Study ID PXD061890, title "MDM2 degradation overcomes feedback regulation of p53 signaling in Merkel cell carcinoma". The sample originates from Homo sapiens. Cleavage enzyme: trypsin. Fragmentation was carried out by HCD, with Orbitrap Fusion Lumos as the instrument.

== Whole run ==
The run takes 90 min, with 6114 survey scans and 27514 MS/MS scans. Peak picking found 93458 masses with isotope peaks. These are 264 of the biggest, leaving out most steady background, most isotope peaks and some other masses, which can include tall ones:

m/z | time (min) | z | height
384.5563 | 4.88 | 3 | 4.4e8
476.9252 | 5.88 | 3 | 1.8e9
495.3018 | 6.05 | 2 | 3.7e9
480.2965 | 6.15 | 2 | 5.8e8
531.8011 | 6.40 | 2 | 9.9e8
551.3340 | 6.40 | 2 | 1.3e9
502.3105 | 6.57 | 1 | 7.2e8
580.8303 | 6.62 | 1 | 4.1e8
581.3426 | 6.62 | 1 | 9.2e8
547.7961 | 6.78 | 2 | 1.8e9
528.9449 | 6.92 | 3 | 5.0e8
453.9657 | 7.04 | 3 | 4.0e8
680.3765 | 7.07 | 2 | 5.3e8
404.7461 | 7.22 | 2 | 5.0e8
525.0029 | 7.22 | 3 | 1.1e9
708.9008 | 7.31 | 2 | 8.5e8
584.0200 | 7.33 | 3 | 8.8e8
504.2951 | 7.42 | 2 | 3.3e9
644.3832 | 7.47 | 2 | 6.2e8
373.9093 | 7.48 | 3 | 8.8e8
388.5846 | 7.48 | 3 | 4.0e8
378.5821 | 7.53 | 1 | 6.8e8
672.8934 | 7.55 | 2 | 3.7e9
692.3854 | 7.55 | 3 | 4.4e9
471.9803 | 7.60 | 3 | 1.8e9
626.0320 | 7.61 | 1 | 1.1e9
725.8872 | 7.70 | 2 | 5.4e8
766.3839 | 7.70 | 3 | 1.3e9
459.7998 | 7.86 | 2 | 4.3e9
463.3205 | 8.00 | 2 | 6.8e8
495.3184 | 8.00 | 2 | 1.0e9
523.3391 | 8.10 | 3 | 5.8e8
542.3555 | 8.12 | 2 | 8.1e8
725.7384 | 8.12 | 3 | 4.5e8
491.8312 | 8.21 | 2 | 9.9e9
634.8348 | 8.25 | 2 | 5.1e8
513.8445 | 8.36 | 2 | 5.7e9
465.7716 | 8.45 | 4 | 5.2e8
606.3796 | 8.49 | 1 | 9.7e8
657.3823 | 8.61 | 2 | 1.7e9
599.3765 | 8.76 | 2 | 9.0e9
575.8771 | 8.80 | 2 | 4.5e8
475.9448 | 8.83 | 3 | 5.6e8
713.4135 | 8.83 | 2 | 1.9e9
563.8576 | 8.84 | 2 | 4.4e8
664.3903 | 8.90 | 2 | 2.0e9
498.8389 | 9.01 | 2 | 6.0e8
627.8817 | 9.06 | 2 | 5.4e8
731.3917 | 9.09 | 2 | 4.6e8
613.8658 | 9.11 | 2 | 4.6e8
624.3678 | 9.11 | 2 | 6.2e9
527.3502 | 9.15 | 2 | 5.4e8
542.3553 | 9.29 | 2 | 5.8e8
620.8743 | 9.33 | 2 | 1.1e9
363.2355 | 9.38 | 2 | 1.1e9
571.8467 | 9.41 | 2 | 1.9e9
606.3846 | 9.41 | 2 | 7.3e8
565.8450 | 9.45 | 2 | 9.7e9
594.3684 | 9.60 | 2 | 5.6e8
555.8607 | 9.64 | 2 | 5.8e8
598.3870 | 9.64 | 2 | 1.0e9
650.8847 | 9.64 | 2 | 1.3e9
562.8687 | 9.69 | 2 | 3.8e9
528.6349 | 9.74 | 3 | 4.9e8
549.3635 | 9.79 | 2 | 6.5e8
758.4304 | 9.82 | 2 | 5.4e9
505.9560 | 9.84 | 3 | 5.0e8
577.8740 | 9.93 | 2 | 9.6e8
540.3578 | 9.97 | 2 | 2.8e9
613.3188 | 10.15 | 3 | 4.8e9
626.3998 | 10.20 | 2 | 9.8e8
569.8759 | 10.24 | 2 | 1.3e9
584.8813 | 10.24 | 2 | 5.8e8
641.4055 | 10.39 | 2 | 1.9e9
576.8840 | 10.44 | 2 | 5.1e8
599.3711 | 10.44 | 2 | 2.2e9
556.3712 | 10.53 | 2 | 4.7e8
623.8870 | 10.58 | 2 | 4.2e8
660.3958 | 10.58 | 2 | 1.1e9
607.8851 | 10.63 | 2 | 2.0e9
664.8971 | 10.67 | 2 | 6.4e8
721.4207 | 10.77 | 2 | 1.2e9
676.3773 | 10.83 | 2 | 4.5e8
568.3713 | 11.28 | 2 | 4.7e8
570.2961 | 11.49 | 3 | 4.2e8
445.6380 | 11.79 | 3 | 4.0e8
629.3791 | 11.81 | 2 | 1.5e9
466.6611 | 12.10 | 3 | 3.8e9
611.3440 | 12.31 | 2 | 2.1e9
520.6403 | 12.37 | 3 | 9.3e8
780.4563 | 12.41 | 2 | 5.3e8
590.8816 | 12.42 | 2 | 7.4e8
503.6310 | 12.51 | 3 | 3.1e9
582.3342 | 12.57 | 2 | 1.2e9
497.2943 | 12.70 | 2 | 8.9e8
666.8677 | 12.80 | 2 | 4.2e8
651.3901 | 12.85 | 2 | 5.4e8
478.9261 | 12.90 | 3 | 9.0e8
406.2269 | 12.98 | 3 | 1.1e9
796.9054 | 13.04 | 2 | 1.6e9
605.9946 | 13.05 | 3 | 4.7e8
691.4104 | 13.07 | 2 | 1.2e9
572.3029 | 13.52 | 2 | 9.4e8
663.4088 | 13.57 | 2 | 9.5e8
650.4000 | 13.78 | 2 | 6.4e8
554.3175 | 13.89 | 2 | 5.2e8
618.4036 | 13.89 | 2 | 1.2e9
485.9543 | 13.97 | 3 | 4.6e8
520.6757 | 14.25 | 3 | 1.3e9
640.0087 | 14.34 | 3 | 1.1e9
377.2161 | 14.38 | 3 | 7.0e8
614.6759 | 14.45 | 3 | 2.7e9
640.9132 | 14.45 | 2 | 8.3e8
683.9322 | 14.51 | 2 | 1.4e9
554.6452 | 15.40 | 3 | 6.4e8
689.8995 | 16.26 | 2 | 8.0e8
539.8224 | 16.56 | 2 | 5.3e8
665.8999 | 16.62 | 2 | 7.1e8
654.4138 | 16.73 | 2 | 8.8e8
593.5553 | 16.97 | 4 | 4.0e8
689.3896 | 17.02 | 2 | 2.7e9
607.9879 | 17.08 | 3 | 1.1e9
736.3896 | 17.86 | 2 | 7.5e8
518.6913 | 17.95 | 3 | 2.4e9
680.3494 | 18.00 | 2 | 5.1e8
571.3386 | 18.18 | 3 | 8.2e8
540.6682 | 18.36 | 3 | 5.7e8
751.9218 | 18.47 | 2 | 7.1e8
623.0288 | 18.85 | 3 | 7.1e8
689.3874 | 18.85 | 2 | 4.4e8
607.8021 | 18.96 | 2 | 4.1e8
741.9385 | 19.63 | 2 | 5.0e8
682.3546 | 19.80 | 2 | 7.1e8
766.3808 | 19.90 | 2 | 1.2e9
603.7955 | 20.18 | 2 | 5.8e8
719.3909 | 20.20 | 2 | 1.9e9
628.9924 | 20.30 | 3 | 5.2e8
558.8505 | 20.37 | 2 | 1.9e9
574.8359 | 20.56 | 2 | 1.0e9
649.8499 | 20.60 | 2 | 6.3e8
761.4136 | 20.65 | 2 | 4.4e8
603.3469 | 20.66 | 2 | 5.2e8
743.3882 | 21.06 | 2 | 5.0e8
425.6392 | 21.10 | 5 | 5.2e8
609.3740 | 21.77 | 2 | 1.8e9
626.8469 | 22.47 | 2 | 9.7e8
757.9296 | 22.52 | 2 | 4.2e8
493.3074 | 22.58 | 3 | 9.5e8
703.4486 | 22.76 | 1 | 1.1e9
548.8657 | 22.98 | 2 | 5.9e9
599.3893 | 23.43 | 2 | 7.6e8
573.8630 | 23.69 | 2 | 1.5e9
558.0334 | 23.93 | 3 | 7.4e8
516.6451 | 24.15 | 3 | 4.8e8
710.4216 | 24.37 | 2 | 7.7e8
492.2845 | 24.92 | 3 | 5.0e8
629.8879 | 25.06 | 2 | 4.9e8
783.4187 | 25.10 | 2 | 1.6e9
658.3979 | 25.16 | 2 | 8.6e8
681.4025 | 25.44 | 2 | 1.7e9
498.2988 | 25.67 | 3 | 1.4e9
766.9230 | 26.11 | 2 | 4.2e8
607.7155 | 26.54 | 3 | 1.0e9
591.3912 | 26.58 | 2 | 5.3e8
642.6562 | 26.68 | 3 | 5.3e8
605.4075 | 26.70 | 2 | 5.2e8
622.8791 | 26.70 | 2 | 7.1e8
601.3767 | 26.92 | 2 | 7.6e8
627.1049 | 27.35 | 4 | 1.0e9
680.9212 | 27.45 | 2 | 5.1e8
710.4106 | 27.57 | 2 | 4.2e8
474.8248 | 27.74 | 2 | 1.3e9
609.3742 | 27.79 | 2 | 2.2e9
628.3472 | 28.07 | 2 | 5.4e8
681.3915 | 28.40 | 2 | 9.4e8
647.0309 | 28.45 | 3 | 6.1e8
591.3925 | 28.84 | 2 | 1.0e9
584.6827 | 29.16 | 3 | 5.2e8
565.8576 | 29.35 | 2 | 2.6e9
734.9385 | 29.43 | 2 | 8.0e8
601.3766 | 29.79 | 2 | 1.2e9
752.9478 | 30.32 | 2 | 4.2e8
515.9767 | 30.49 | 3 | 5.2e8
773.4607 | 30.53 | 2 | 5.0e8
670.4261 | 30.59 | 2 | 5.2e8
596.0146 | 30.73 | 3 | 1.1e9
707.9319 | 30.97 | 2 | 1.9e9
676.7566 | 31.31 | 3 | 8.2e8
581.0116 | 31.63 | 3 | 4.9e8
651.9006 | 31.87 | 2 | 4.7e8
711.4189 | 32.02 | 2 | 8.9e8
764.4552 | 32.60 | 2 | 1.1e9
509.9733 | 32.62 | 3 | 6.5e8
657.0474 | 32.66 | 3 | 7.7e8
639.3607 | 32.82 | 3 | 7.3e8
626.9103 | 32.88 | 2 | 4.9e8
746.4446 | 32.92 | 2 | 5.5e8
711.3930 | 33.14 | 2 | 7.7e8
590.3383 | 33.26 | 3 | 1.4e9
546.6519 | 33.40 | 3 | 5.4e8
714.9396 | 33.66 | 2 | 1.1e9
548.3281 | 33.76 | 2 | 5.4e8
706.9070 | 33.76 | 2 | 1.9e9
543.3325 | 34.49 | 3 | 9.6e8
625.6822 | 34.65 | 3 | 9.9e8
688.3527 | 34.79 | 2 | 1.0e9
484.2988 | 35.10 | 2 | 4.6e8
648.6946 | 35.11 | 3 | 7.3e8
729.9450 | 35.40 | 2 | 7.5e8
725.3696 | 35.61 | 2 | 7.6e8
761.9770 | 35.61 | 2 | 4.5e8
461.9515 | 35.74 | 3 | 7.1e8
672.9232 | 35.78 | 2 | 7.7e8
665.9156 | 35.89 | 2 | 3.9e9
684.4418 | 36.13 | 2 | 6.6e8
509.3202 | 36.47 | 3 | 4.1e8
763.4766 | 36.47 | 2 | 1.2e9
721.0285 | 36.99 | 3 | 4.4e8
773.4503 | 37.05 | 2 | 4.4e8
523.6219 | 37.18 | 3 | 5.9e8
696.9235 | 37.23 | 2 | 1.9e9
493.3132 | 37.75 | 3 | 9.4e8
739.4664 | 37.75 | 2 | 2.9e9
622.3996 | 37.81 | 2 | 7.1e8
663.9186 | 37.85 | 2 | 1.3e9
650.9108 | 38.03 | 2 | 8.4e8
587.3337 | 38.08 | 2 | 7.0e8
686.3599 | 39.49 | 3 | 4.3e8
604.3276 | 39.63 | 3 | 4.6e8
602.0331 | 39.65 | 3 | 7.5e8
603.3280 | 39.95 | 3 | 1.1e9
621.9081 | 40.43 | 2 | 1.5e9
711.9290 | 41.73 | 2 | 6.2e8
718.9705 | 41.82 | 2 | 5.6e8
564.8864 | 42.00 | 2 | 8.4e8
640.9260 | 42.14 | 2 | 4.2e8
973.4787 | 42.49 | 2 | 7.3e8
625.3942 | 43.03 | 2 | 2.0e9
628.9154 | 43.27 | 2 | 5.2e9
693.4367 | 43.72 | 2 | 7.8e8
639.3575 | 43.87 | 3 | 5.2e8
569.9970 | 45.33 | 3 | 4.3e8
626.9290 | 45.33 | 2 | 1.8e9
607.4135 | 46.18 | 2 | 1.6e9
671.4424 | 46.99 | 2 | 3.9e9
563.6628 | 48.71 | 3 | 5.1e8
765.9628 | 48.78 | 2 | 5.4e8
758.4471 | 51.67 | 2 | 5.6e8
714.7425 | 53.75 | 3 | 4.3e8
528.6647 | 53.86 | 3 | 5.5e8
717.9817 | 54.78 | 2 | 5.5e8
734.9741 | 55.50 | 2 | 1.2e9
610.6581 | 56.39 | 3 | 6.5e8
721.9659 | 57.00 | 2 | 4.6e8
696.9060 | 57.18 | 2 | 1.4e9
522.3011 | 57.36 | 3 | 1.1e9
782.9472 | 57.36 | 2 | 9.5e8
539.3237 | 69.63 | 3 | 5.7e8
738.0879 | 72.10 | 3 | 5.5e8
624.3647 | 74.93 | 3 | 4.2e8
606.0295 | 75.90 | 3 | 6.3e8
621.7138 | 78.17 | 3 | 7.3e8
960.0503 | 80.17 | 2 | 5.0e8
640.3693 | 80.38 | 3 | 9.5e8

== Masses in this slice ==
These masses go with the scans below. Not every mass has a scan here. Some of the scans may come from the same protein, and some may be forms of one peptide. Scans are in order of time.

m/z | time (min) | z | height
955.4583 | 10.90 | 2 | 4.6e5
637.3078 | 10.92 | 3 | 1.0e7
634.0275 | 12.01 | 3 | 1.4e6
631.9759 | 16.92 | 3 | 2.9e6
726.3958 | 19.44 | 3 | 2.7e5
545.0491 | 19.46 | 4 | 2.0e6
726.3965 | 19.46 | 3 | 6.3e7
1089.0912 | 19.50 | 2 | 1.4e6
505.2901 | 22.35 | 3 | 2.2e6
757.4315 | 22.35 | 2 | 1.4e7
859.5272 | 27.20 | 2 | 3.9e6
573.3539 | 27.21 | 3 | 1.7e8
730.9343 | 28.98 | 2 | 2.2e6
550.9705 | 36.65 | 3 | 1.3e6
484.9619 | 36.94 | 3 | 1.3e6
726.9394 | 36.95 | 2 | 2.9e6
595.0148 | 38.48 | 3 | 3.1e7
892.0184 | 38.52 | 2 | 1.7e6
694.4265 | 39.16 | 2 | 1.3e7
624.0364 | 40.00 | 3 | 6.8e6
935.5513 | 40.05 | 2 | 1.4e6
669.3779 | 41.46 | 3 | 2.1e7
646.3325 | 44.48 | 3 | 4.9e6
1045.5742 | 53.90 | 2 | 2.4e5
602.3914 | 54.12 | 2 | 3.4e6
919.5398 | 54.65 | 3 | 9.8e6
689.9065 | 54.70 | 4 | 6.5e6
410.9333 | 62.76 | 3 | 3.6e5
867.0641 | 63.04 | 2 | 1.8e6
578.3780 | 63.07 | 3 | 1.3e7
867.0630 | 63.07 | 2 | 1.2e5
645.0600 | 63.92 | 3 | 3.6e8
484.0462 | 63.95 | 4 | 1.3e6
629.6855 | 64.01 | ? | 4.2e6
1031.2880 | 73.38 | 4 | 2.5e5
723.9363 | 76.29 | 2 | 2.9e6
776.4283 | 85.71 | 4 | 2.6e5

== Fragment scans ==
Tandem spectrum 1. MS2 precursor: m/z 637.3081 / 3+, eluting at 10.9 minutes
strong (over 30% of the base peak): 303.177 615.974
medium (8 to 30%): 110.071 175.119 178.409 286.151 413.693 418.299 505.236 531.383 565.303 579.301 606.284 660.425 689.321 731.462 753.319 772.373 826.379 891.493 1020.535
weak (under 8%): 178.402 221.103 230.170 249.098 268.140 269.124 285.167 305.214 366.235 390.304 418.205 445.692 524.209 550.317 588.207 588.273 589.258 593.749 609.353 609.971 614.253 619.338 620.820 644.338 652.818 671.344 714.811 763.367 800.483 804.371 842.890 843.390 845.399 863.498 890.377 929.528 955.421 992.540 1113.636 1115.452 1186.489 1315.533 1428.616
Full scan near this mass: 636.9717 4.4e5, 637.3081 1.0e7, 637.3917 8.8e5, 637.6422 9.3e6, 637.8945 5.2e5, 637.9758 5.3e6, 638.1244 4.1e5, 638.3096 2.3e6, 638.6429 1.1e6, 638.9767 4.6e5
Potential peptides: {"[TMTpro]-ILEAC[Carbamidomethyl]EHM[Oxidation]TSDQR": "99%"}
From: Exosome complex component RRP40 (EXOSC3, Q9NQT5)
Peak assignments:
y1 175.119
y2 303.177
y3 418.205
y4 505.236
y5 606.284
y6 753.319
y7 890.377
y7²⁺ 445.692
b1 418.299
b2 531.383
b3 660.425
b4 731.462
b5 891.493
b6 1020.535
b7²⁺ 579.301
b8²⁺ 652.818
b11²⁺ 804.371
y2-H2O 285.167
y2-NH3 286.151
y5-H2O 588.273
y5-NH3 589.258
y6-CH4SO 689.321
y7-CH4SO 826.379
y7-CH4SO²⁺ 413.693
y8-CH4SO 955.421
y9-CH4SO 1115.452
y10-CH4SO 1186.489
y11-CH4SO 1315.533
y12-CH4SO 1428.616
a1 390.304
a5 863.498
a6 992.540
prec-CH4SO³⁺ 615.974
imm(H) 110.071
cleaved tag 305.214

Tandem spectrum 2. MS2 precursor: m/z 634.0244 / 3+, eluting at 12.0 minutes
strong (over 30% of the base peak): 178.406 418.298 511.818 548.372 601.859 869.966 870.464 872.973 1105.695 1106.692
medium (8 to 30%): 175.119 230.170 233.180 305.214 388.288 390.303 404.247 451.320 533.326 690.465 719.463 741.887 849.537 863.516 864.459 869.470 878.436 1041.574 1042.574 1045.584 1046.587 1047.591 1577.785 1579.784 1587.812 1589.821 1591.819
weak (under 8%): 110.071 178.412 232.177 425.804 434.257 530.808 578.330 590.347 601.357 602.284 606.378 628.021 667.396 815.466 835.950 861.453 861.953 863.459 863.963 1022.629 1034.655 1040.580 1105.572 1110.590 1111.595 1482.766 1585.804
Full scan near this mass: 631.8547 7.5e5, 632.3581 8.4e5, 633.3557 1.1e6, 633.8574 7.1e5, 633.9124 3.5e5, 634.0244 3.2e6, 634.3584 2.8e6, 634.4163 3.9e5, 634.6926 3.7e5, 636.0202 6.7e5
Potential peptides: {"[TMTpro]-LC[Carbamidomethyl]GQDLNK[TMTpro]TSR": "90%"}
From: UDP-N-acetylglucosamine--dolichyl-phosphate N-acetylglucosaminephosphotransferase (DPAGT1, Q9H3H5)
Peak assignments:
y1 175.119
y6 1022.629
y6²⁺ 511.818
y10 1482.766
y10²⁺ 741.887
b1 418.298
b2 578.330
b5 878.436
b7 1105.572
a1 390.303
prec-H2O³⁺ 628.021
cleaved tag 305.214

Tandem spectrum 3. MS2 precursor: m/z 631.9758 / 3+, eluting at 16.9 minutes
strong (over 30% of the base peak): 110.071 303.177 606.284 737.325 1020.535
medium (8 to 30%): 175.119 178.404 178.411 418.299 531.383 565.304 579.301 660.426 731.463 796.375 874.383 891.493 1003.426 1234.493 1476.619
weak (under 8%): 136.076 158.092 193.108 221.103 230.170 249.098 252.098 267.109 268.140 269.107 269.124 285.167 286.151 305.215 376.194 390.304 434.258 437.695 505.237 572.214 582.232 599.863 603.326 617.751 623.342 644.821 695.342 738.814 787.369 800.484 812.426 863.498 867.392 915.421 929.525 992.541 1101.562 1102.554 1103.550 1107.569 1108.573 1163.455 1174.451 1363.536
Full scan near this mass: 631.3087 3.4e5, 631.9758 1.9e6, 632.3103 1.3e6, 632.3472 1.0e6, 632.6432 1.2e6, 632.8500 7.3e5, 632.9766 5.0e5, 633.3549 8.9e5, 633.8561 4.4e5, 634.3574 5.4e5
Relative to scan 1, this peptide measures about 16.00 Da lighter. The peaks in common include scan 1's b4, b5, b6, b7²⁺, y1, y2, y4 and y5. Shifted by that mass, divided by the ion's charge: that scan's b8²⁺ to 644.821, b11²⁺ to 796.375, y6 to 737.325, y7 to 874.383, y7²⁺ to 437.695.
Potential peptides: {"[TMTpro]-ILEAC[Carbamidomethyl]EHMTSDQR": "99%"}
From: Exosome complex component RRP40 (EXOSC3, Q9NQT5)
Peak assignments:
y1 175.119
y2 303.177
y4 505.237
y5 606.284
y6 737.325
y7 874.383
y7²⁺ 437.695
y8 1003.426
y9 1163.455
y9²⁺ 582.232
y10 1234.493
y10²⁺ 617.751
y11 1363.536
y12 1476.619
y12²⁺ 738.814
b1 418.299
b2 531.383
b3 660.426
b4 731.463
b5 891.493
b6 1020.535
b7²⁺ 579.301
b8²⁺ 644.821
b9²⁺ 695.342
b11²⁺ 796.375
y1-NH3 158.092
y2-H2O 285.167
y2-NH3 286.151
b11-H2O²⁺ 787.369
a1 390.304
a5 863.498
a6 992.541
internal EH-H2O 249.098
internal EH 267.109
internal HM 269.107
imm(H) 110.071
cleaved tag 305.215

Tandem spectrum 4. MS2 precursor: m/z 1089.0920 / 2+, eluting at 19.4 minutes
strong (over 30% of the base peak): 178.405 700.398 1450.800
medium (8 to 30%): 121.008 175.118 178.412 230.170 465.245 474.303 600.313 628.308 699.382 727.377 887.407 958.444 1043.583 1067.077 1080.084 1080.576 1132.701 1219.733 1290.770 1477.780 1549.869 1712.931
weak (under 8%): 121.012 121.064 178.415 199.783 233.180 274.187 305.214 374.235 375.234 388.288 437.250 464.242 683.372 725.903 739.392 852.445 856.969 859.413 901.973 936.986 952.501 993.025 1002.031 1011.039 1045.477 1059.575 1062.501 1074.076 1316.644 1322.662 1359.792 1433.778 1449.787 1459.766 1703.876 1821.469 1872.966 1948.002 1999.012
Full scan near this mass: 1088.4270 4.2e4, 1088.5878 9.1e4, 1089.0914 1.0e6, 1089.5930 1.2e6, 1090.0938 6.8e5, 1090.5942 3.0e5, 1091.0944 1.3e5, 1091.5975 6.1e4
Potential peptides: {"[TMTpro]-C[Carbamidomethyl]YVC[Carbamidomethyl]ASK[TMTpro]PEVTVR": "99%"}
From: SUMO-activating enzyme subunit 2 (UBA2, Q9UBT2)
Peak assignments:
y1 175.118
y2 274.187
y3 375.234
y4 474.303
y6 700.398
y7 1132.701
y8 1219.733
y9 1290.770
y10 1450.800
y10²⁺ 725.903
y11 1549.869
y12 1712.931
y12²⁺ 856.969
b1 465.245
b2 628.308
b3 727.377
b4 887.407
b5 958.444
b6 1045.477
b7 1477.780
b7²⁺ 739.392
b9 1703.876
b9²⁺ 852.445
b10²⁺ 901.973
b11²⁺ 952.501
b12²⁺ 1002.031
y6-NH3 683.372
y10-NH3 1433.778
b7-H2O 1459.766
b12-H2O²⁺ 993.025
a1 437.250
a2 600.313
a3 699.382
a4 859.413
a7 1449.787
prec-H2O²⁺ 1080.084
prec-NH3²⁺ 1080.576
cleaved tag 305.214

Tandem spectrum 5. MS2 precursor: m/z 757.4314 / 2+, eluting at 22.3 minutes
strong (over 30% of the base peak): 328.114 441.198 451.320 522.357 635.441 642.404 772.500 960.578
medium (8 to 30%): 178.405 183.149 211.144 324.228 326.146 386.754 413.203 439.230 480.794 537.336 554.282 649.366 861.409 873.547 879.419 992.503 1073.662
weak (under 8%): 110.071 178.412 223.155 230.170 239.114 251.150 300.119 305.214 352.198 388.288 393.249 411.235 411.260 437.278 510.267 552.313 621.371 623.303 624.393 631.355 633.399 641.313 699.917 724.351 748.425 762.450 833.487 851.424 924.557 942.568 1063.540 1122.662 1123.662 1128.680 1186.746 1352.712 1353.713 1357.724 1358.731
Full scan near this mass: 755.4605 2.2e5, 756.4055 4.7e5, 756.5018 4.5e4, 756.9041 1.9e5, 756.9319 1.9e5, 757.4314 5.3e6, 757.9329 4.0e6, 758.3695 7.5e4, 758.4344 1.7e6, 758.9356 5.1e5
Potential peptides: {"DDPIISTHLAK[TMTpro]": "99%"}
From: 26S proteasome non-ATPase regulatory subunit 11 (PSMD11, O00231)
Peak assignments:
y1 451.320
y2 522.357
y3 635.441
y4 772.500
y5 873.547
y5²⁺ 437.278
y6 960.578
y6²⁺ 480.794
y7 1073.662
y7²⁺ 537.336
y8 1186.746
y9²⁺ 642.404
y10²⁺ 699.917
b3 328.114
b4 441.198
b5 554.282
b6 641.313
b8 879.419
b9 992.503
b10 1063.540
y6-H2O 942.568
y9-H2O²⁺ 633.399
b6-H2O 623.303
b7-H2O 724.351
b8-H2O 861.409
a3 300.119
a4 413.203
a8 851.424
prec-H2O²⁺ 748.425
internal PI-CO 183.149
internal PI 211.144
internal HL-CO 223.155
internal TH 239.114
internal HL 251.150
internal PII 324.228
internal STH 326.146
internal THL 352.198
internal PIIS 411.260
internal ISTH 439.230
internal PIISTH 649.366
imm(H) 110.071
cleaved tag 305.214

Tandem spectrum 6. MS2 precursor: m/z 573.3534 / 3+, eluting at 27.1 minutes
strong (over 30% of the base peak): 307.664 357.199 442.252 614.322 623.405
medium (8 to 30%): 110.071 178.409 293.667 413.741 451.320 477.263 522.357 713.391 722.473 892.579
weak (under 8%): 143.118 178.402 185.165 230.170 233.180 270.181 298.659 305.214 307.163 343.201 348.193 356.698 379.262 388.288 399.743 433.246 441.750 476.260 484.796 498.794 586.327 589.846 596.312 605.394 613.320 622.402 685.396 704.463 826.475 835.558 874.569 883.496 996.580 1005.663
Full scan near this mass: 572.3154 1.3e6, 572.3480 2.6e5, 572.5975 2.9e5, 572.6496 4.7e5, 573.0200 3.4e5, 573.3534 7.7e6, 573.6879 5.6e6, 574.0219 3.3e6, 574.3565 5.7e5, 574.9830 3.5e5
Potential peptides: {"[TMTpro]-GDHVIGIVTAK[TMTpro]": "99%"}
From: Exosome complex component RRP40 (EXOSC3, Q9NQT5)
Peak assignments:
y1 451.320
y2 522.357
y3 623.405
y4 722.473
y5 835.558
y6 892.579
y7 1005.663
b2 477.263
b3 614.322
b3²⁺ 307.664
b4 713.391
b4²⁺ 357.199
b5 826.475
b5²⁺ 413.741
b6 883.496
b6²⁺ 442.252
b7 996.580
b7²⁺ 498.794
y3-H2O 605.394
y4-H2O 704.463
y6-H2O 874.569
b3-H2O 596.312
b3-H2O²⁺ 298.659
b4-H2O²⁺ 348.193
b6-H2O²⁺ 433.246
b9-H2O²⁺ 589.846
a3 586.327
a4 685.396
internal VIG 270.181
imm(H) 110.071
cleaved tag 305.214

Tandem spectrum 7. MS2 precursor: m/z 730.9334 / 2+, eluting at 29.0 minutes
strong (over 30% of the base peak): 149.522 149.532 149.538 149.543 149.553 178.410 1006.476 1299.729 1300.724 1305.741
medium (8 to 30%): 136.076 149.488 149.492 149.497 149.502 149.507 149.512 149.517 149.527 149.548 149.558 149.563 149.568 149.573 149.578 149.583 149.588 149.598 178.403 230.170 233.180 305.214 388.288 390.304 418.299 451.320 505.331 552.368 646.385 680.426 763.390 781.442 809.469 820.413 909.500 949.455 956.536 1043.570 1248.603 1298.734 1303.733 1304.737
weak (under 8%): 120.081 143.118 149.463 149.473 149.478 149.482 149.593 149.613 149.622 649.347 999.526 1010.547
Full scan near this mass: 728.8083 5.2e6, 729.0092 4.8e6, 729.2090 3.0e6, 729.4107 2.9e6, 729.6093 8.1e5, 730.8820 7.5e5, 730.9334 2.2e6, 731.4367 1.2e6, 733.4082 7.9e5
Potential peptides: {"[TMTpro]-LSFEGATK[TMTpro]": "90%"}
From: Exosome complex component RRP40 (EXOSC3, Q9NQT5)
Peak assignments:
y1 451.320
y2 552.368
y4 680.426
y5 809.469
y6 956.536
y7 1043.570
b1 418.299
b2 505.331
b4 781.442
b6 909.500
b7 1010.547
a1 390.304
imm(F) 120.081
cleaved tag 305.214

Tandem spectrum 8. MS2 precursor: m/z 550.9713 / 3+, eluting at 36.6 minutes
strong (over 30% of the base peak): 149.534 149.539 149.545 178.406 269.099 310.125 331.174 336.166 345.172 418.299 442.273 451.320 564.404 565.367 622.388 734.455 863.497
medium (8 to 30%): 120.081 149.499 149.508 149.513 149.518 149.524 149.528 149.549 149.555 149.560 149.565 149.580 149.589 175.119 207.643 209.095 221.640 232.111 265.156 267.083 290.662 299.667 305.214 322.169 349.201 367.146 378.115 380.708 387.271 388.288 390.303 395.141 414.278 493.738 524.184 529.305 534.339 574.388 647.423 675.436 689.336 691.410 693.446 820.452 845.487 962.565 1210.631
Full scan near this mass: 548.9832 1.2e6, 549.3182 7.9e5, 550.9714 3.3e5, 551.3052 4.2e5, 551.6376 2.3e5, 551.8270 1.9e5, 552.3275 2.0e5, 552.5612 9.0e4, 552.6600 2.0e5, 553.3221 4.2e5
Potential peptides: {"[TMTpro]-HSC[Carbamidomethyl]VESLFLVR": "99%"}
From: Nucleoporin NDC1 (NDC1, Q9BTX1)
Peak assignments:
y1 175.119
y3 387.271
y4 534.339
y5 647.423
y6 734.455
y7 863.497
y8 962.565
b1 442.273
b1²⁺ 221.640
b2 529.305
b2²⁺ 265.156
b3 689.336
b3²⁺ 345.172
y7-H2O 845.487
b3-H2O²⁺ 336.166
b6-H2O²⁺ 493.738
a1 414.278
imm(F) 120.081
cleaved tag 305.214

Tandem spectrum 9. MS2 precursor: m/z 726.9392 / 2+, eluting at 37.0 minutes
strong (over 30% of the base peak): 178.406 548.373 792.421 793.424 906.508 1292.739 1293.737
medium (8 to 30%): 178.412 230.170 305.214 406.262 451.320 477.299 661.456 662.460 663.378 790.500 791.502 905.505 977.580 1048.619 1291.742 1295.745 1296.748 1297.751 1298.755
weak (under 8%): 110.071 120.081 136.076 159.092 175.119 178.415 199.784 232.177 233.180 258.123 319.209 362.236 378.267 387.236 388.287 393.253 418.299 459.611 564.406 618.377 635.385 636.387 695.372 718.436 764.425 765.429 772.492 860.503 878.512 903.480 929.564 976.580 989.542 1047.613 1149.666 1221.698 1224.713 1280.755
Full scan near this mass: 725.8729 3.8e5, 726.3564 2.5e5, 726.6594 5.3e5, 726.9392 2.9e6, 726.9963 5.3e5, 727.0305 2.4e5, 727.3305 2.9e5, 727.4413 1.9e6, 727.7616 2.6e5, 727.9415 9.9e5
Potential peptides: {"[TMTpro]-TAWELPK[TMTpro]": "99%"}
From: Mitogen-activated protein kinase 13 (MAPK13, O15264)
Peak assignments:
y1 451.320
y2 548.373
y3 661.456
y4 790.500
y5 976.580
y6 1047.613
b1 406.262
b2 477.299
b3 663.378
b4 792.421
b5 905.505
y4-H2O 772.492
y4-NH3²⁺ 387.236
a1 378.267
a3 635.385
a4 764.425
imm(W) 159.092
cleaved tag 305.214

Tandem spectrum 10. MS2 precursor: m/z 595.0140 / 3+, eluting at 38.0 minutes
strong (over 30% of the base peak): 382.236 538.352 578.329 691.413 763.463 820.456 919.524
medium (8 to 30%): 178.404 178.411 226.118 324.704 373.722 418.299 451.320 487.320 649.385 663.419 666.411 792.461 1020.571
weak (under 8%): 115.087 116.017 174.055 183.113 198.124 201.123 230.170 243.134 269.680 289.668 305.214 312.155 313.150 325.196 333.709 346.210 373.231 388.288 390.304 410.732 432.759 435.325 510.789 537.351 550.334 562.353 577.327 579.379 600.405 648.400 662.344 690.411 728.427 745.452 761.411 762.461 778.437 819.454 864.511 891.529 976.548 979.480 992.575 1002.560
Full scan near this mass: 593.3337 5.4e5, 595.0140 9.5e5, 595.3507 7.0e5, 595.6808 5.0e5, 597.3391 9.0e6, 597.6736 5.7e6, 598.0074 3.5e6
Potential peptides: {"[TMTpro]-LC[Carbamidomethyl]IEVTPQSK[TMTpro]": "99%"}
From: ATP-binding cassette sub-family E member 1 (ABCE1, P61221)
Peak assignments:
y1 451.320
y2 538.352
y2²⁺ 269.680
y3 666.411
y3²⁺ 333.709
y4 763.463
y4²⁺ 382.236
y5 864.511
y5²⁺ 432.759
b1 418.299
b2 578.329
b3 691.413
b4 820.456
b5 919.524
b6 1020.571
y3-H2O 648.400
y3-NH3 649.385
y3-H2O²⁺ 324.704
y3-NH3²⁺ 325.196
y4-H2O 745.452
y4-H2O²⁺ 373.231
y4-NH3²⁺ 373.722
b6-H2O 1002.560
a1 390.304
a2 550.334
a3 663.419
a4 792.461
a5 891.529
a6 992.575
internal VT-H2O 183.113
internal PQ-CO 198.124
internal VT 201.123
internal PQ 226.118
internal IE 243.134
internal PQS 313.150
cleaved tag 305.214

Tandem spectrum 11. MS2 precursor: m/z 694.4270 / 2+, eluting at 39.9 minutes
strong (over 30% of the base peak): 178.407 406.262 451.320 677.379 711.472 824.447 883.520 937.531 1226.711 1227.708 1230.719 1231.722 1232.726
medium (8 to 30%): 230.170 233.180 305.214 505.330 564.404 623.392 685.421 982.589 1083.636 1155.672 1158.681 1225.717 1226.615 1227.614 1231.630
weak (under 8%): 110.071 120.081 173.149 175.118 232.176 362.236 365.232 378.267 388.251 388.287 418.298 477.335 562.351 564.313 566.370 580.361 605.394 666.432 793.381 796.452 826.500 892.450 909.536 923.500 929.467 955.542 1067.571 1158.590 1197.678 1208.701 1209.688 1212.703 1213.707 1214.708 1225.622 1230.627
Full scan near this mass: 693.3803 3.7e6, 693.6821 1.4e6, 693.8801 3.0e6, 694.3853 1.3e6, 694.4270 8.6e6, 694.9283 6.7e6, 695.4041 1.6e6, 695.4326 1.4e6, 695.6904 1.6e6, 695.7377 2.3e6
Potential peptides: {"[TMTpro]-TVGDFLK[TMTpro]": "99%"}
From: 2'-5'-oligoadenylate synthase 3 (OAS3, Q9Y6K5)
Peak assignments:
y1 451.320
y2 564.404
y3 711.472
y4 826.500
y5 883.520
y6 982.589
b1 406.262
b2 505.330
b3 562.351
b4 677.379
b5 824.447
b6 937.531
a1 378.267
a2 477.335
a5 796.452
a6 909.536
prec-H2O²⁺ 685.421
imm(F) 120.081
cleaved tag 305.214

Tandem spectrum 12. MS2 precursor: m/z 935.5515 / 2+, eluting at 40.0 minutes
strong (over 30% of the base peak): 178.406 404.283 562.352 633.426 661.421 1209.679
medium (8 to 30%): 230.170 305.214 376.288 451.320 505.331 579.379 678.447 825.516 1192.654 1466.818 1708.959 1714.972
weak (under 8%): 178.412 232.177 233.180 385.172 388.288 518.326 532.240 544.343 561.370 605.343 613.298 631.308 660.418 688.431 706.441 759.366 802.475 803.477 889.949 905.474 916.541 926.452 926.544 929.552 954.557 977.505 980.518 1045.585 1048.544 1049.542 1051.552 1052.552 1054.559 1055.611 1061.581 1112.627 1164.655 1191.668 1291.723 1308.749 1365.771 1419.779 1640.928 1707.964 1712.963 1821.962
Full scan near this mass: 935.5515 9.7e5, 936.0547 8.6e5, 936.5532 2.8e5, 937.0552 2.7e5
Potential peptides: {"[TMTpro]-VTGVPGTEFVQK[TMTpro]": "99%"}
From: Mitogen-activated protein kinase 13 (MAPK13, O15264)
Peak assignments:
y1 451.320
y2 579.379
y3 678.447
y4 825.516
y5 954.557
y6 1055.611
y7 1112.627
y8 1209.679
y8²⁺ 605.343
y9 1308.749
y10 1365.771
y11 1466.818
b1 404.283
b2 505.331
b3 562.352
b4 661.421
b7 916.541
b8 1045.585
b9 1192.654
b10 1291.723
b11 1419.779
y2-H2O 561.370
y8-H2O 1191.668
b3-H2O 544.343
a1 376.288
a4 633.426
a9 1164.655
prec-H2O²⁺ 926.544
internal PGTE 385.172
internal PGTEF 532.240
internal PGTEFV 631.308
cleaved tag 305.214

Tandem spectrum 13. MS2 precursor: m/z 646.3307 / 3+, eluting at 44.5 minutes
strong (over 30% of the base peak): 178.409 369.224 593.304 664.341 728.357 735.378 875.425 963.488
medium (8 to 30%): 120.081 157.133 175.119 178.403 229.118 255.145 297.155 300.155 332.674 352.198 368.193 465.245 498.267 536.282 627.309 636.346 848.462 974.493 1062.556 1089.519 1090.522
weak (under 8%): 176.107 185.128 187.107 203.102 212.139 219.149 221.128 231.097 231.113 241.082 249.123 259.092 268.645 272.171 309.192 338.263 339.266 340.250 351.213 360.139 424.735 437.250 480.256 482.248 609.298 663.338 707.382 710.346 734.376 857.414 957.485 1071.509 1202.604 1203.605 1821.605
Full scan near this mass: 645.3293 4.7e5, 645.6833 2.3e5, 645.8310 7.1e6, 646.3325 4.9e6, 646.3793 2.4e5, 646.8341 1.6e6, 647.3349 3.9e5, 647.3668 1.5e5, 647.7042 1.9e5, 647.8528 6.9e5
Potential peptides: {"[TMTpro]-C[Carbamidomethyl]AGAALDVFTEEPPR": "99%"}
From: D-3-phosphoglycerate dehydrogenase (PHGDH, O43175)
Peak assignments:
y1 175.119
y2 272.171
y3 369.224
y4 498.267
y5 627.309
y6 728.357
y7 875.425
y8 974.493
y9 1089.519
y10 1202.604
b1 465.245
b2 536.282
b3 593.304
b4 664.341
b5 735.378
b6 848.462
b7 963.488
b8 1062.556
y2-NH3 255.145
y3-H2O 351.213
y3-NH3 352.198
y4-H2O 480.256
y5-H2O 609.298
y6-H2O 710.346
y7-H2O 857.414
y9-H2O 1071.509
a1 437.250
a4 636.346
a5 707.382
internal AL-CO 157.133
internal AL 185.128
internal TE-CO 203.102
internal FT-CO 221.128
internal LD 229.118
internal TE 231.097
internal FT-H2O 231.113
internal EE-H2O 241.082
internal FT 249.123
internal EE 259.092
internal ALD 300.155
internal TEE 360.139
imm(F) 120.081
y9 isotope 1090.522
y10 isotope 1203.605

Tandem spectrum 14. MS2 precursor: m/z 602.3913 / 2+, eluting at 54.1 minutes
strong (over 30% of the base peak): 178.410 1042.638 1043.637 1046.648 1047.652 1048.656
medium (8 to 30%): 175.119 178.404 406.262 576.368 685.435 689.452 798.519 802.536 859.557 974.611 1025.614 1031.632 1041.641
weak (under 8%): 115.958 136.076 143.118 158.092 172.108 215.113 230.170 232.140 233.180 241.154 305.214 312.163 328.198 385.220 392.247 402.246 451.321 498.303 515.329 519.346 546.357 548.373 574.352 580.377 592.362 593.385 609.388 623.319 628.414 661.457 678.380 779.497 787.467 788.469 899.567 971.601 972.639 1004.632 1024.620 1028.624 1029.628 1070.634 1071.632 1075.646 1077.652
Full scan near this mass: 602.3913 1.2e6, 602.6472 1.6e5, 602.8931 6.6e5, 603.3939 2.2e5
Potential peptides: {"[TMTpro]-TLGILGLGR": "60%", "[TMTpro]-TLGIIGLGR": "40%"}
The I/L forms fit the peaks equally well.
From: D-3-phosphoglycerate dehydrogenase (PHGDH, O43175) (or a close relative)
Peak assignments under the best match:
y1 175.119
y2 232.140
y4 402.246
y5 515.329
y6 628.414
y7 685.435
y8 798.519
b1 406.262
b2 519.346
b3 576.368
b4 689.452
b5 802.536
b6 859.557
b7 972.639
y1-NH3 158.092
y2-NH3 215.113
y3-NH3 328.198
y4-NH3 385.220
y5-NH3 498.303
a3 548.373
a4 661.457
prec-H2O²⁺ 593.385
cleaved tag 305.214

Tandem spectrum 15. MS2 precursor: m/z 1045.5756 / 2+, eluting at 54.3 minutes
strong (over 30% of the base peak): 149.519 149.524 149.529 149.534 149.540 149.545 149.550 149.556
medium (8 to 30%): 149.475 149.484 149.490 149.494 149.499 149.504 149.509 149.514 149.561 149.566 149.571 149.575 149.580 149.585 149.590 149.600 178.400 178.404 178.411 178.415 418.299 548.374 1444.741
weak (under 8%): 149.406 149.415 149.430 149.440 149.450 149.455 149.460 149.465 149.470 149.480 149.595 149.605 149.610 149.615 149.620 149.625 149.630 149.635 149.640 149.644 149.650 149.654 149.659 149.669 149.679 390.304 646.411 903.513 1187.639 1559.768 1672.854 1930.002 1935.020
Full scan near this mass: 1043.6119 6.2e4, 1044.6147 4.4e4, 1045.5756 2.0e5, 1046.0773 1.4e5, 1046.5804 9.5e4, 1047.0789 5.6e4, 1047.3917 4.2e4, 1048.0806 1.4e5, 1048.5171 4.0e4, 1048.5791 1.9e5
Potential peptides: {"[TMTpro]-IIDQEVQTLSGGELQR": "55%", "something else": "45%"}
From: ATP-binding cassette sub-family E member 1 (ABCE1, P61221), if the peptide is right
Peak assignments:
y11 1187.639
y13 1444.741
y14 1559.768
y15 1672.854
b1 418.299
b3 646.411
b5 903.513
a1 390.304

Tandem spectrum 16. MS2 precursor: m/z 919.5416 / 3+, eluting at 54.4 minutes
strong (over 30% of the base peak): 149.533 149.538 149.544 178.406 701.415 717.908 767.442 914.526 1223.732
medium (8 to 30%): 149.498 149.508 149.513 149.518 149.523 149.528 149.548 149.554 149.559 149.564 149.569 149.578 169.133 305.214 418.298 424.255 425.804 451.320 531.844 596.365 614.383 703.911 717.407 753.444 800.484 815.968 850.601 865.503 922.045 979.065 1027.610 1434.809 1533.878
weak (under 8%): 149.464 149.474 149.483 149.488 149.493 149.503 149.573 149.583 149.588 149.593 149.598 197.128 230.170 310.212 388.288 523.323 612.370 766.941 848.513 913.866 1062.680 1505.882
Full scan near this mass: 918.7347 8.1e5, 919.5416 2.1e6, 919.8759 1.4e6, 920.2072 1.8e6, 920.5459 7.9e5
Potential peptides: {"[TMTpro]-LK[TMTpro]PDEGGEVPVLNVSYK[TMTpro]": "99%"}
From: ATP-binding cassette sub-family E member 1 (ABCE1, P61221)
Peak assignments:
y1 451.320
y2 614.383
y3 701.415
y4 800.484
y5 914.526
y6 1027.610
y8 1223.732
y8²⁺ 612.370
b1 418.298
b2 850.601
b2²⁺ 425.804
b4 1062.680
b4²⁺ 531.844
b5²⁺ 596.365
b8 1434.809
b8²⁺ 717.908
b9 1533.878
b9²⁺ 767.442
b10²⁺ 815.968
b11²⁺ 865.503
b12²⁺ 922.045
b13²⁺ 979.065
a9 1505.882
prec-NH3³⁺ 913.866
internal VP-CO 169.133
internal VP 197.128
internal PVL 310.212
internal PVLN 424.255
internal PVLNV 523.323
cleaved tag 305.214

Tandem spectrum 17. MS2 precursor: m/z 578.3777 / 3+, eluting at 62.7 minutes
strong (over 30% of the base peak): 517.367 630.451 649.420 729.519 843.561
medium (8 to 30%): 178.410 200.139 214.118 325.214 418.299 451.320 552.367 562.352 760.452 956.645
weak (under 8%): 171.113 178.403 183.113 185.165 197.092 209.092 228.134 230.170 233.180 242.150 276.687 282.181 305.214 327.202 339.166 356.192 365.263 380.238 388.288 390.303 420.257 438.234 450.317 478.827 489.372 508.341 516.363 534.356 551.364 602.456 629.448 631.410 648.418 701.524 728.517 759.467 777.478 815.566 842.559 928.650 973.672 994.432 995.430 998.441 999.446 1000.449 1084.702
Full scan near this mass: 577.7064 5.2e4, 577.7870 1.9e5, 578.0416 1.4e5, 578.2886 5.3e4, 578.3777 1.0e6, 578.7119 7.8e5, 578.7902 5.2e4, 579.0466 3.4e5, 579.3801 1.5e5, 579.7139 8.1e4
Potential peptides: {"[TMTpro]-LVIVNLQPTK[TMTpro]": "99%"}
From: NAD-dependent protein deacylase sirtuin-6 (SIRT6, Q8N6T7)
Peak assignments:
y1 451.320
y2 552.367
y2²⁺ 276.687
y3 649.420
y3²⁺ 325.214
y4 777.478
b1 418.299
b2 517.367
b3 630.451
b4 729.519
b5 843.561
b6 956.645
b7 1084.702
y2-H2O 534.356
y3-H2O 631.410
y4-H2O 759.467
y4-NH3 760.452
y4-H2O²⁺ 380.238
a1 390.303
a2 489.372
a3 602.456
a4 701.524
a5 815.566
a6 928.650
internal NL-CO 200.139
internal VN 214.118
internal NL 228.134
internal LQ 242.150
internal IVN 327.202
internal NLQ 356.192
cleaved tag 305.214

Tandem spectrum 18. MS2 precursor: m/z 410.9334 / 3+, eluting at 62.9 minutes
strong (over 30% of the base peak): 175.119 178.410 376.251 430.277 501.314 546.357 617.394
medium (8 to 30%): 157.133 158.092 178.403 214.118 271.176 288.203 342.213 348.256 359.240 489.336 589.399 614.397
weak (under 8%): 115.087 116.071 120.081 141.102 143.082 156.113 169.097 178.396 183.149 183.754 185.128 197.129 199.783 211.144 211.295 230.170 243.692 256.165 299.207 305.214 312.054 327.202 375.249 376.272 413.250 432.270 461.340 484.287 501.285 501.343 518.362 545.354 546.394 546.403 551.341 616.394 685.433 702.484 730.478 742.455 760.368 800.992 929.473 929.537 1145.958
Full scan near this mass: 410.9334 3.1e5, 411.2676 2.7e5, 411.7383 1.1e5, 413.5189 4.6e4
Potential peptides: {"[TMTpro]-ALGALAAALR": "99%"}
From: 2'-5'-oligoadenylate synthase 3 (OAS3, Q9Y6K5)
Peak assignments:
y1 175.119
y2 288.203
y3 359.240
y4 430.277
y5 501.314
y6 614.397
y7 685.433
y8 742.455
b1 376.251
b2 489.336
b3 546.357
b4 617.394
b5 730.478
y1-NH3 158.092
y2-NH3 271.176
y3-NH3 342.213
y4-NH3 413.250
y5-NH3 484.287
a1 348.256
a2 461.340
a3 518.362
a4 589.399
a5 702.484
internal AA-CO 115.087
internal AA 143.082
internal AL-CO 157.133
internal AL 185.128
internal AAA 214.118
internal ALA 256.165
internal ALAA 327.202
cleaved tag 305.214

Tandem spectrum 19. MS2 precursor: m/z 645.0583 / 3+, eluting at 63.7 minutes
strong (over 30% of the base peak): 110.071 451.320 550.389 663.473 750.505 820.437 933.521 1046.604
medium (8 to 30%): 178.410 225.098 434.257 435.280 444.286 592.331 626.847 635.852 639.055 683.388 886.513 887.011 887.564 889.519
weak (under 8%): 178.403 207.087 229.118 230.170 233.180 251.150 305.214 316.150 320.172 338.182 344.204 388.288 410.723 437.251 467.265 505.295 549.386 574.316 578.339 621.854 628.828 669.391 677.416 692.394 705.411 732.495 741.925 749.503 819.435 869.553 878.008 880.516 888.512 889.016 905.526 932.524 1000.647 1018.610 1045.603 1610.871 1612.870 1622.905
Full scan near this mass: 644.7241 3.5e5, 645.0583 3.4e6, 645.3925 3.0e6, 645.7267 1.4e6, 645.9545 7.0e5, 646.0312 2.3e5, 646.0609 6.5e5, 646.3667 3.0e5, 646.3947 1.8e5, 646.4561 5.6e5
Potential peptides: {"[TMTpro]-EASIDILHSIVK[TMTpro]": "99%"}
From: 26S proteasome non-ATPase regulatory subunit 11 (PSMD11, O00231)
Peak assignments:
y1 451.320
y2 550.389
y3 663.473
y4 750.505
y5 887.564
y5²⁺ 444.286
y6 1000.647
b1 434.257
b2 505.295
b3 592.331
b4 705.411
b5 820.437
b6 933.521
b7 1046.604
b9²⁺ 635.852
b10²⁺ 692.394
b11²⁺ 741.925
y4-H2O 732.495
y5-H2O 869.553
y5-H2O²⁺ 435.280
b3-H2O 574.316
b9-H2O²⁺ 626.847
b10-H2O²⁺ 683.388
a4 677.416
a6 905.526
a7 1018.610
prec-H2O³⁺ 639.055
internal HS-H2O 207.087
internal HS 225.098
internal ID 229.118
internal LH 251.150
internal SID 316.150
internal LHS-H2O 320.172
internal LHS 338.182
internal HSIV 437.251
imm(H) 110.071
cleaved tag 305.214

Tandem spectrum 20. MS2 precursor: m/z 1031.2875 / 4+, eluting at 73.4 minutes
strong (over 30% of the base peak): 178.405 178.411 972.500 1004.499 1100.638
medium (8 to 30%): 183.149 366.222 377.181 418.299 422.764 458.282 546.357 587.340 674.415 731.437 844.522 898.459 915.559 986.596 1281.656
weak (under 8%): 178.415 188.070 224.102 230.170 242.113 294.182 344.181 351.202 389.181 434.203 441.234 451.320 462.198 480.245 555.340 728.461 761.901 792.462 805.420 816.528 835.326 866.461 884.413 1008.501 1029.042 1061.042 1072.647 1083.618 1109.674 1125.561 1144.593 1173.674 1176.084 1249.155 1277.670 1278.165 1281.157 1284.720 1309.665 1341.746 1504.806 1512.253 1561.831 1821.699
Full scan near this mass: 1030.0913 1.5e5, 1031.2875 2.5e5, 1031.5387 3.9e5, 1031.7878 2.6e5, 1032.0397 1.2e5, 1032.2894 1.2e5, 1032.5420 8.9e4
Potential peptides: {"[TMTpro]-LQQGLAANPSGYGPLTELPDWSYADGRPAPPM[Oxidation]K[TMTpro]": "99%"}
From: Large ribosomal subunit protein mL52 (MRPL52, Q86TS9)
Peak assignments:
y1 451.320
y4 792.462
y8 1173.674
y8²⁺ 587.340
y11²⁺ 761.901
y12²⁺ 805.420
y13²⁺ 898.459
y15²⁺ 1004.499
y16²⁺ 1061.042
y17²⁺ 1125.561
y18²⁺ 1176.084
y20²⁺ 1281.157
y21²⁺ 1309.665
b1 418.299
b2 546.357
b3 674.415
b4 731.437
b5 844.522
b6 915.559
b7 986.596
b8 1100.638
b10 1284.720
b11 1341.746
b12 1504.806
b13 1561.831
y4-CH4SO 728.461
y8-CH4SO 1109.674
y8-CH4SO²⁺ 555.340
y13-CH4SO²⁺ 866.461
y15-CH4SO²⁺ 972.500
y16-CH4SO²⁺ 1029.042
y20-CH4SO²⁺ 1249.155
y21-CH4SO²⁺ 1277.670
b8-NH3 1083.618
a5 816.528
a8 1072.647
internal PSG-H2O 224.102
internal PSG 242.113
internal LTE 344.181
internal PLTE 441.234
internal PSGYG 462.198
y21-CH4SO²⁺ isotope 1278.165
y20²⁺ isotope 1281.656

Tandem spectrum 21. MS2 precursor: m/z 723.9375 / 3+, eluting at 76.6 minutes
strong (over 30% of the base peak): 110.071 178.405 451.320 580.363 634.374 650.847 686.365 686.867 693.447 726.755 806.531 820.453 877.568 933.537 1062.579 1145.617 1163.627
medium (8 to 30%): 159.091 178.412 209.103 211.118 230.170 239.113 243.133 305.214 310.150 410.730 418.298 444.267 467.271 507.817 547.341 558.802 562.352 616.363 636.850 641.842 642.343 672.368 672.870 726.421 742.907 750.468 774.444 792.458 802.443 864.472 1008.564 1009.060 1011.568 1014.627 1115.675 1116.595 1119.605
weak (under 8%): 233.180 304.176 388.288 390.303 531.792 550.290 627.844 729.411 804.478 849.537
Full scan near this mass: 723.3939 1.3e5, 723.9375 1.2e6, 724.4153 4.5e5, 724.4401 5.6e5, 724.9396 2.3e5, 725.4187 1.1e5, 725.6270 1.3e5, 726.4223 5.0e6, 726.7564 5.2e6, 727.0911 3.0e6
Potential peptides: unassigned

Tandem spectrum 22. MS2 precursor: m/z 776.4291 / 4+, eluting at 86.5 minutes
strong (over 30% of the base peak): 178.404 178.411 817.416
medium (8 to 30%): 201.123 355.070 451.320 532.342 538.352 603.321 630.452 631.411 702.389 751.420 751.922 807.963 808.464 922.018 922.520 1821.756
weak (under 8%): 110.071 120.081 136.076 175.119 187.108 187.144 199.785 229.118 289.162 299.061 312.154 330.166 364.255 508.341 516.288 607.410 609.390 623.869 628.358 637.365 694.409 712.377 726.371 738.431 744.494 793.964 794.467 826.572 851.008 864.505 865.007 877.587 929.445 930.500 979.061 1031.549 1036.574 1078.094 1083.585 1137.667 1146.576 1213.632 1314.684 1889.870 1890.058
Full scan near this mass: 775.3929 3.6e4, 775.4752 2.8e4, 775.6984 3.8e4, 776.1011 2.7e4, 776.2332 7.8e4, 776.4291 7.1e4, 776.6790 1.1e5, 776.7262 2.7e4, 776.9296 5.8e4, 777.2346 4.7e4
Potential peptides: {"[TMTpro]-NLVLTGFSHIDLIDLDTIDVSNLNR at M+1": "99%"}
From: SUMO-activating enzyme subunit 2 (UBA2, Q9UBT2)
Peak assignments:
y1 175.119
y2 289.162
y4 516.288
y5 603.321
y6 702.389
y7 817.416
y8 930.500
y9 1031.549
y10 1146.576
b2 532.342
b3 631.411
b4 744.494
b9²⁺ 637.365
b11²⁺ 751.420
b12²⁺ 807.963
b13²⁺ 864.505
b14²⁺ 922.018
b9-H2O²⁺ 628.358
b17-NH3²⁺ 1078.094
internal LDT-H2O 312.154
internal LDT 330.166
imm(H) 110.071
imm(F) 120.081
b11²⁺ isotope 751.922
b12²⁺ isotope 808.464
b13²⁺ isotope 865.007
b14²⁺ isotope 922.520

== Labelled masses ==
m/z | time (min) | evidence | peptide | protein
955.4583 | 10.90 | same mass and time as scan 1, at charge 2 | [TMTpro]-ILEAC[Carbamidomethyl]EHM[Oxidation]TSDQR | EXOSC3
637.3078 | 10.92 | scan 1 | [TMTpro]-ILEAC[Carbamidomethyl]EHM[Oxidation]TSDQR | EXOSC3
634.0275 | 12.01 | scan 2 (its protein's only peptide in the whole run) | [TMTpro]-LC[Carbamidomethyl]GQDLNK[TMTpro]TSR | DPAGT1 (rests on one peptide)
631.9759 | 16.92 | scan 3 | [TMTpro]-ILEAC[Carbamidomethyl]EHMTSDQR | EXOSC3
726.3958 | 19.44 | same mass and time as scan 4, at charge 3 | [TMTpro]-C[Carbamidomethyl]YVC[Carbamidomethyl]ASK[TMTpro]PEVTVR | UBA2
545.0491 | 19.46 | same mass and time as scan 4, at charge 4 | [TMTpro]-C[Carbamidomethyl]YVC[Carbamidomethyl]ASK[TMTpro]PEVTVR | UBA2
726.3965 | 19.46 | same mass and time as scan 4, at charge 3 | [TMTpro]-C[Carbamidomethyl]YVC[Carbamidomethyl]ASK[TMTpro]PEVTVR | UBA2
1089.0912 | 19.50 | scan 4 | [TMTpro]-C[Carbamidomethyl]YVC[Carbamidomethyl]ASK[TMTpro]PEVTVR | UBA2
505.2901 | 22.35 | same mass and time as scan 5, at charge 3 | DDPIISTHLAK[TMTpro] | PSMD11
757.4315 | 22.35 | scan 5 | DDPIISTHLAK[TMTpro] | PSMD11
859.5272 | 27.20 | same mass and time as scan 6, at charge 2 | [TMTpro]-GDHVIGIVTAK[TMTpro] | EXOSC3
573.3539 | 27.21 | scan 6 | [TMTpro]-GDHVIGIVTAK[TMTpro] | EXOSC3
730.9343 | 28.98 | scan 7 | [TMTpro]-LSFEGATK[TMTpro] | EXOSC3
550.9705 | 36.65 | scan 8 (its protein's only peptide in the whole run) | [TMTpro]-HSC[Carbamidomethyl]VESLFLVR | NDC1 (rests on one peptide)
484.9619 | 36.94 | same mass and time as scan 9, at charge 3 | [TMTpro]-TAWELPK[TMTpro] | MAPK13
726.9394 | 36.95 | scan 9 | [TMTpro]-TAWELPK[TMTpro] | MAPK13
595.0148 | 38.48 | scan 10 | [TMTpro]-LC[Carbamidomethyl]IEVTPQSK[TMTpro] | ABCE1
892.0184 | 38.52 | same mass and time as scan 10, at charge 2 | [TMTpro]-LC[Carbamidomethyl]IEVTPQSK[TMTpro] | ABCE1
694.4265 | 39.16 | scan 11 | [TMTpro]-TVGDFLK[TMTpro] | OAS3
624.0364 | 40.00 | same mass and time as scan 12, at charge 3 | [TMTpro]-VTGVPGTEFVQK[TMTpro] | MAPK13
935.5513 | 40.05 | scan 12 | [TMTpro]-VTGVPGTEFVQK[TMTpro] | MAPK13
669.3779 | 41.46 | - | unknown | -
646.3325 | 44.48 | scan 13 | [TMTpro]-C[Carbamidomethyl]AGAALDVFTEEPPR | PHGDH
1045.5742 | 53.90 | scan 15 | [TMTpro]-IIDQEVQTLSGGELQR (uncertain) | ABCE1, if the peptide is right
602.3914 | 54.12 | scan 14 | [TMTpro]-TLGILGLGR (I or L uncertain) | PHGDH (or a close relative)
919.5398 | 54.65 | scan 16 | [TMTpro]-LK[TMTpro]PDEGGEVPVLNVSYK[TMTpro] | ABCE1
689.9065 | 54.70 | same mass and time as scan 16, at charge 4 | [TMTpro]-LK[TMTpro]PDEGGEVPVLNVSYK[TMTpro] | ABCE1
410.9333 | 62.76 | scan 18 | [TMTpro]-ALGALAAALR | OAS3
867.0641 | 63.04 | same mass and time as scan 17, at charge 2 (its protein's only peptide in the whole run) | [TMTpro]-LVIVNLQPTK[TMTpro] | SIRT6 (rests on one peptide)
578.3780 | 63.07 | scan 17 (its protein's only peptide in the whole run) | [TMTpro]-LVIVNLQPTK[TMTpro] | SIRT6 (rests on one peptide)
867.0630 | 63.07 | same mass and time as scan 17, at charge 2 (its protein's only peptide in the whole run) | [TMTpro]-LVIVNLQPTK[TMTpro] | SIRT6 (rests on one peptide)
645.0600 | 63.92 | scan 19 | [TMTpro]-EASIDILHSIVK[TMTpro] | PSMD11
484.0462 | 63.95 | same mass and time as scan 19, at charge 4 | [TMTpro]-EASIDILHSIVK[TMTpro] | PSMD11
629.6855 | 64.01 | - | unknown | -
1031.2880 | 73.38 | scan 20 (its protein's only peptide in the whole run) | [TMTpro]-LQQGLAANPSGYGPLTELPDWSYADGRPAPPM[Oxidation]K[TMTpro] | MRPL52 (rests on one peptide)
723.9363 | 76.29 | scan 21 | unknown | -
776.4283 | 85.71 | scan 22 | [TMTpro]-NLVLTGFSHIDLIDLDTIDVSNLNR at M+1 | UBA2

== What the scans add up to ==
- Scans 1, 3, 6 and 7: 3 peptides of Exosome complex component RRP40 (EXOSC3, Q9NQT5). These scans cover residues 114-124, 144-151 and 253-265 of its 275 residues.
- Scans 4 and 22: 2 peptides of SUMO-activating enzyme subunit 2 (UBA2, Q9UBT2). These scans cover residues 35-59 and 441-453 of its 640 residues.
- Scans 5 and 19: 2 peptides of 26S proteasome non-ATPase regulatory subunit 11 (PSMD11, O00231). These scans cover residues 21-32 and 315-325 of its 422 residues.
- Scans 9 and 12: 2 peptides of Mitogen-activated protein kinase 13 (MAPK13, O15264). These scans cover residues 17-23 and 238-249 of its 365 residues.
- Scans 10 and 16: 2 peptides of ATP-binding cassette sub-family E member 1 (ABCE1, P61221). These scans cover residues 37-46 and 396-412 of its 599 residues. Scan 15 may belong here too.
- Scans 11 and 18: 2 peptides of 2'-5'-oligoadenylate synthase 3 (OAS3, Q9Y6K5). These scans cover residues 32-41 and 1022-1028 of its 1087 residues.
- Scans 13 and 14: 2 peptides of D-3-phosphoglycerate dehydrogenase (PHGDH, O43175). These scans cover residues 147-155 and 254-268 of its 533 residues. 1 of the peptides could also come from a close relative.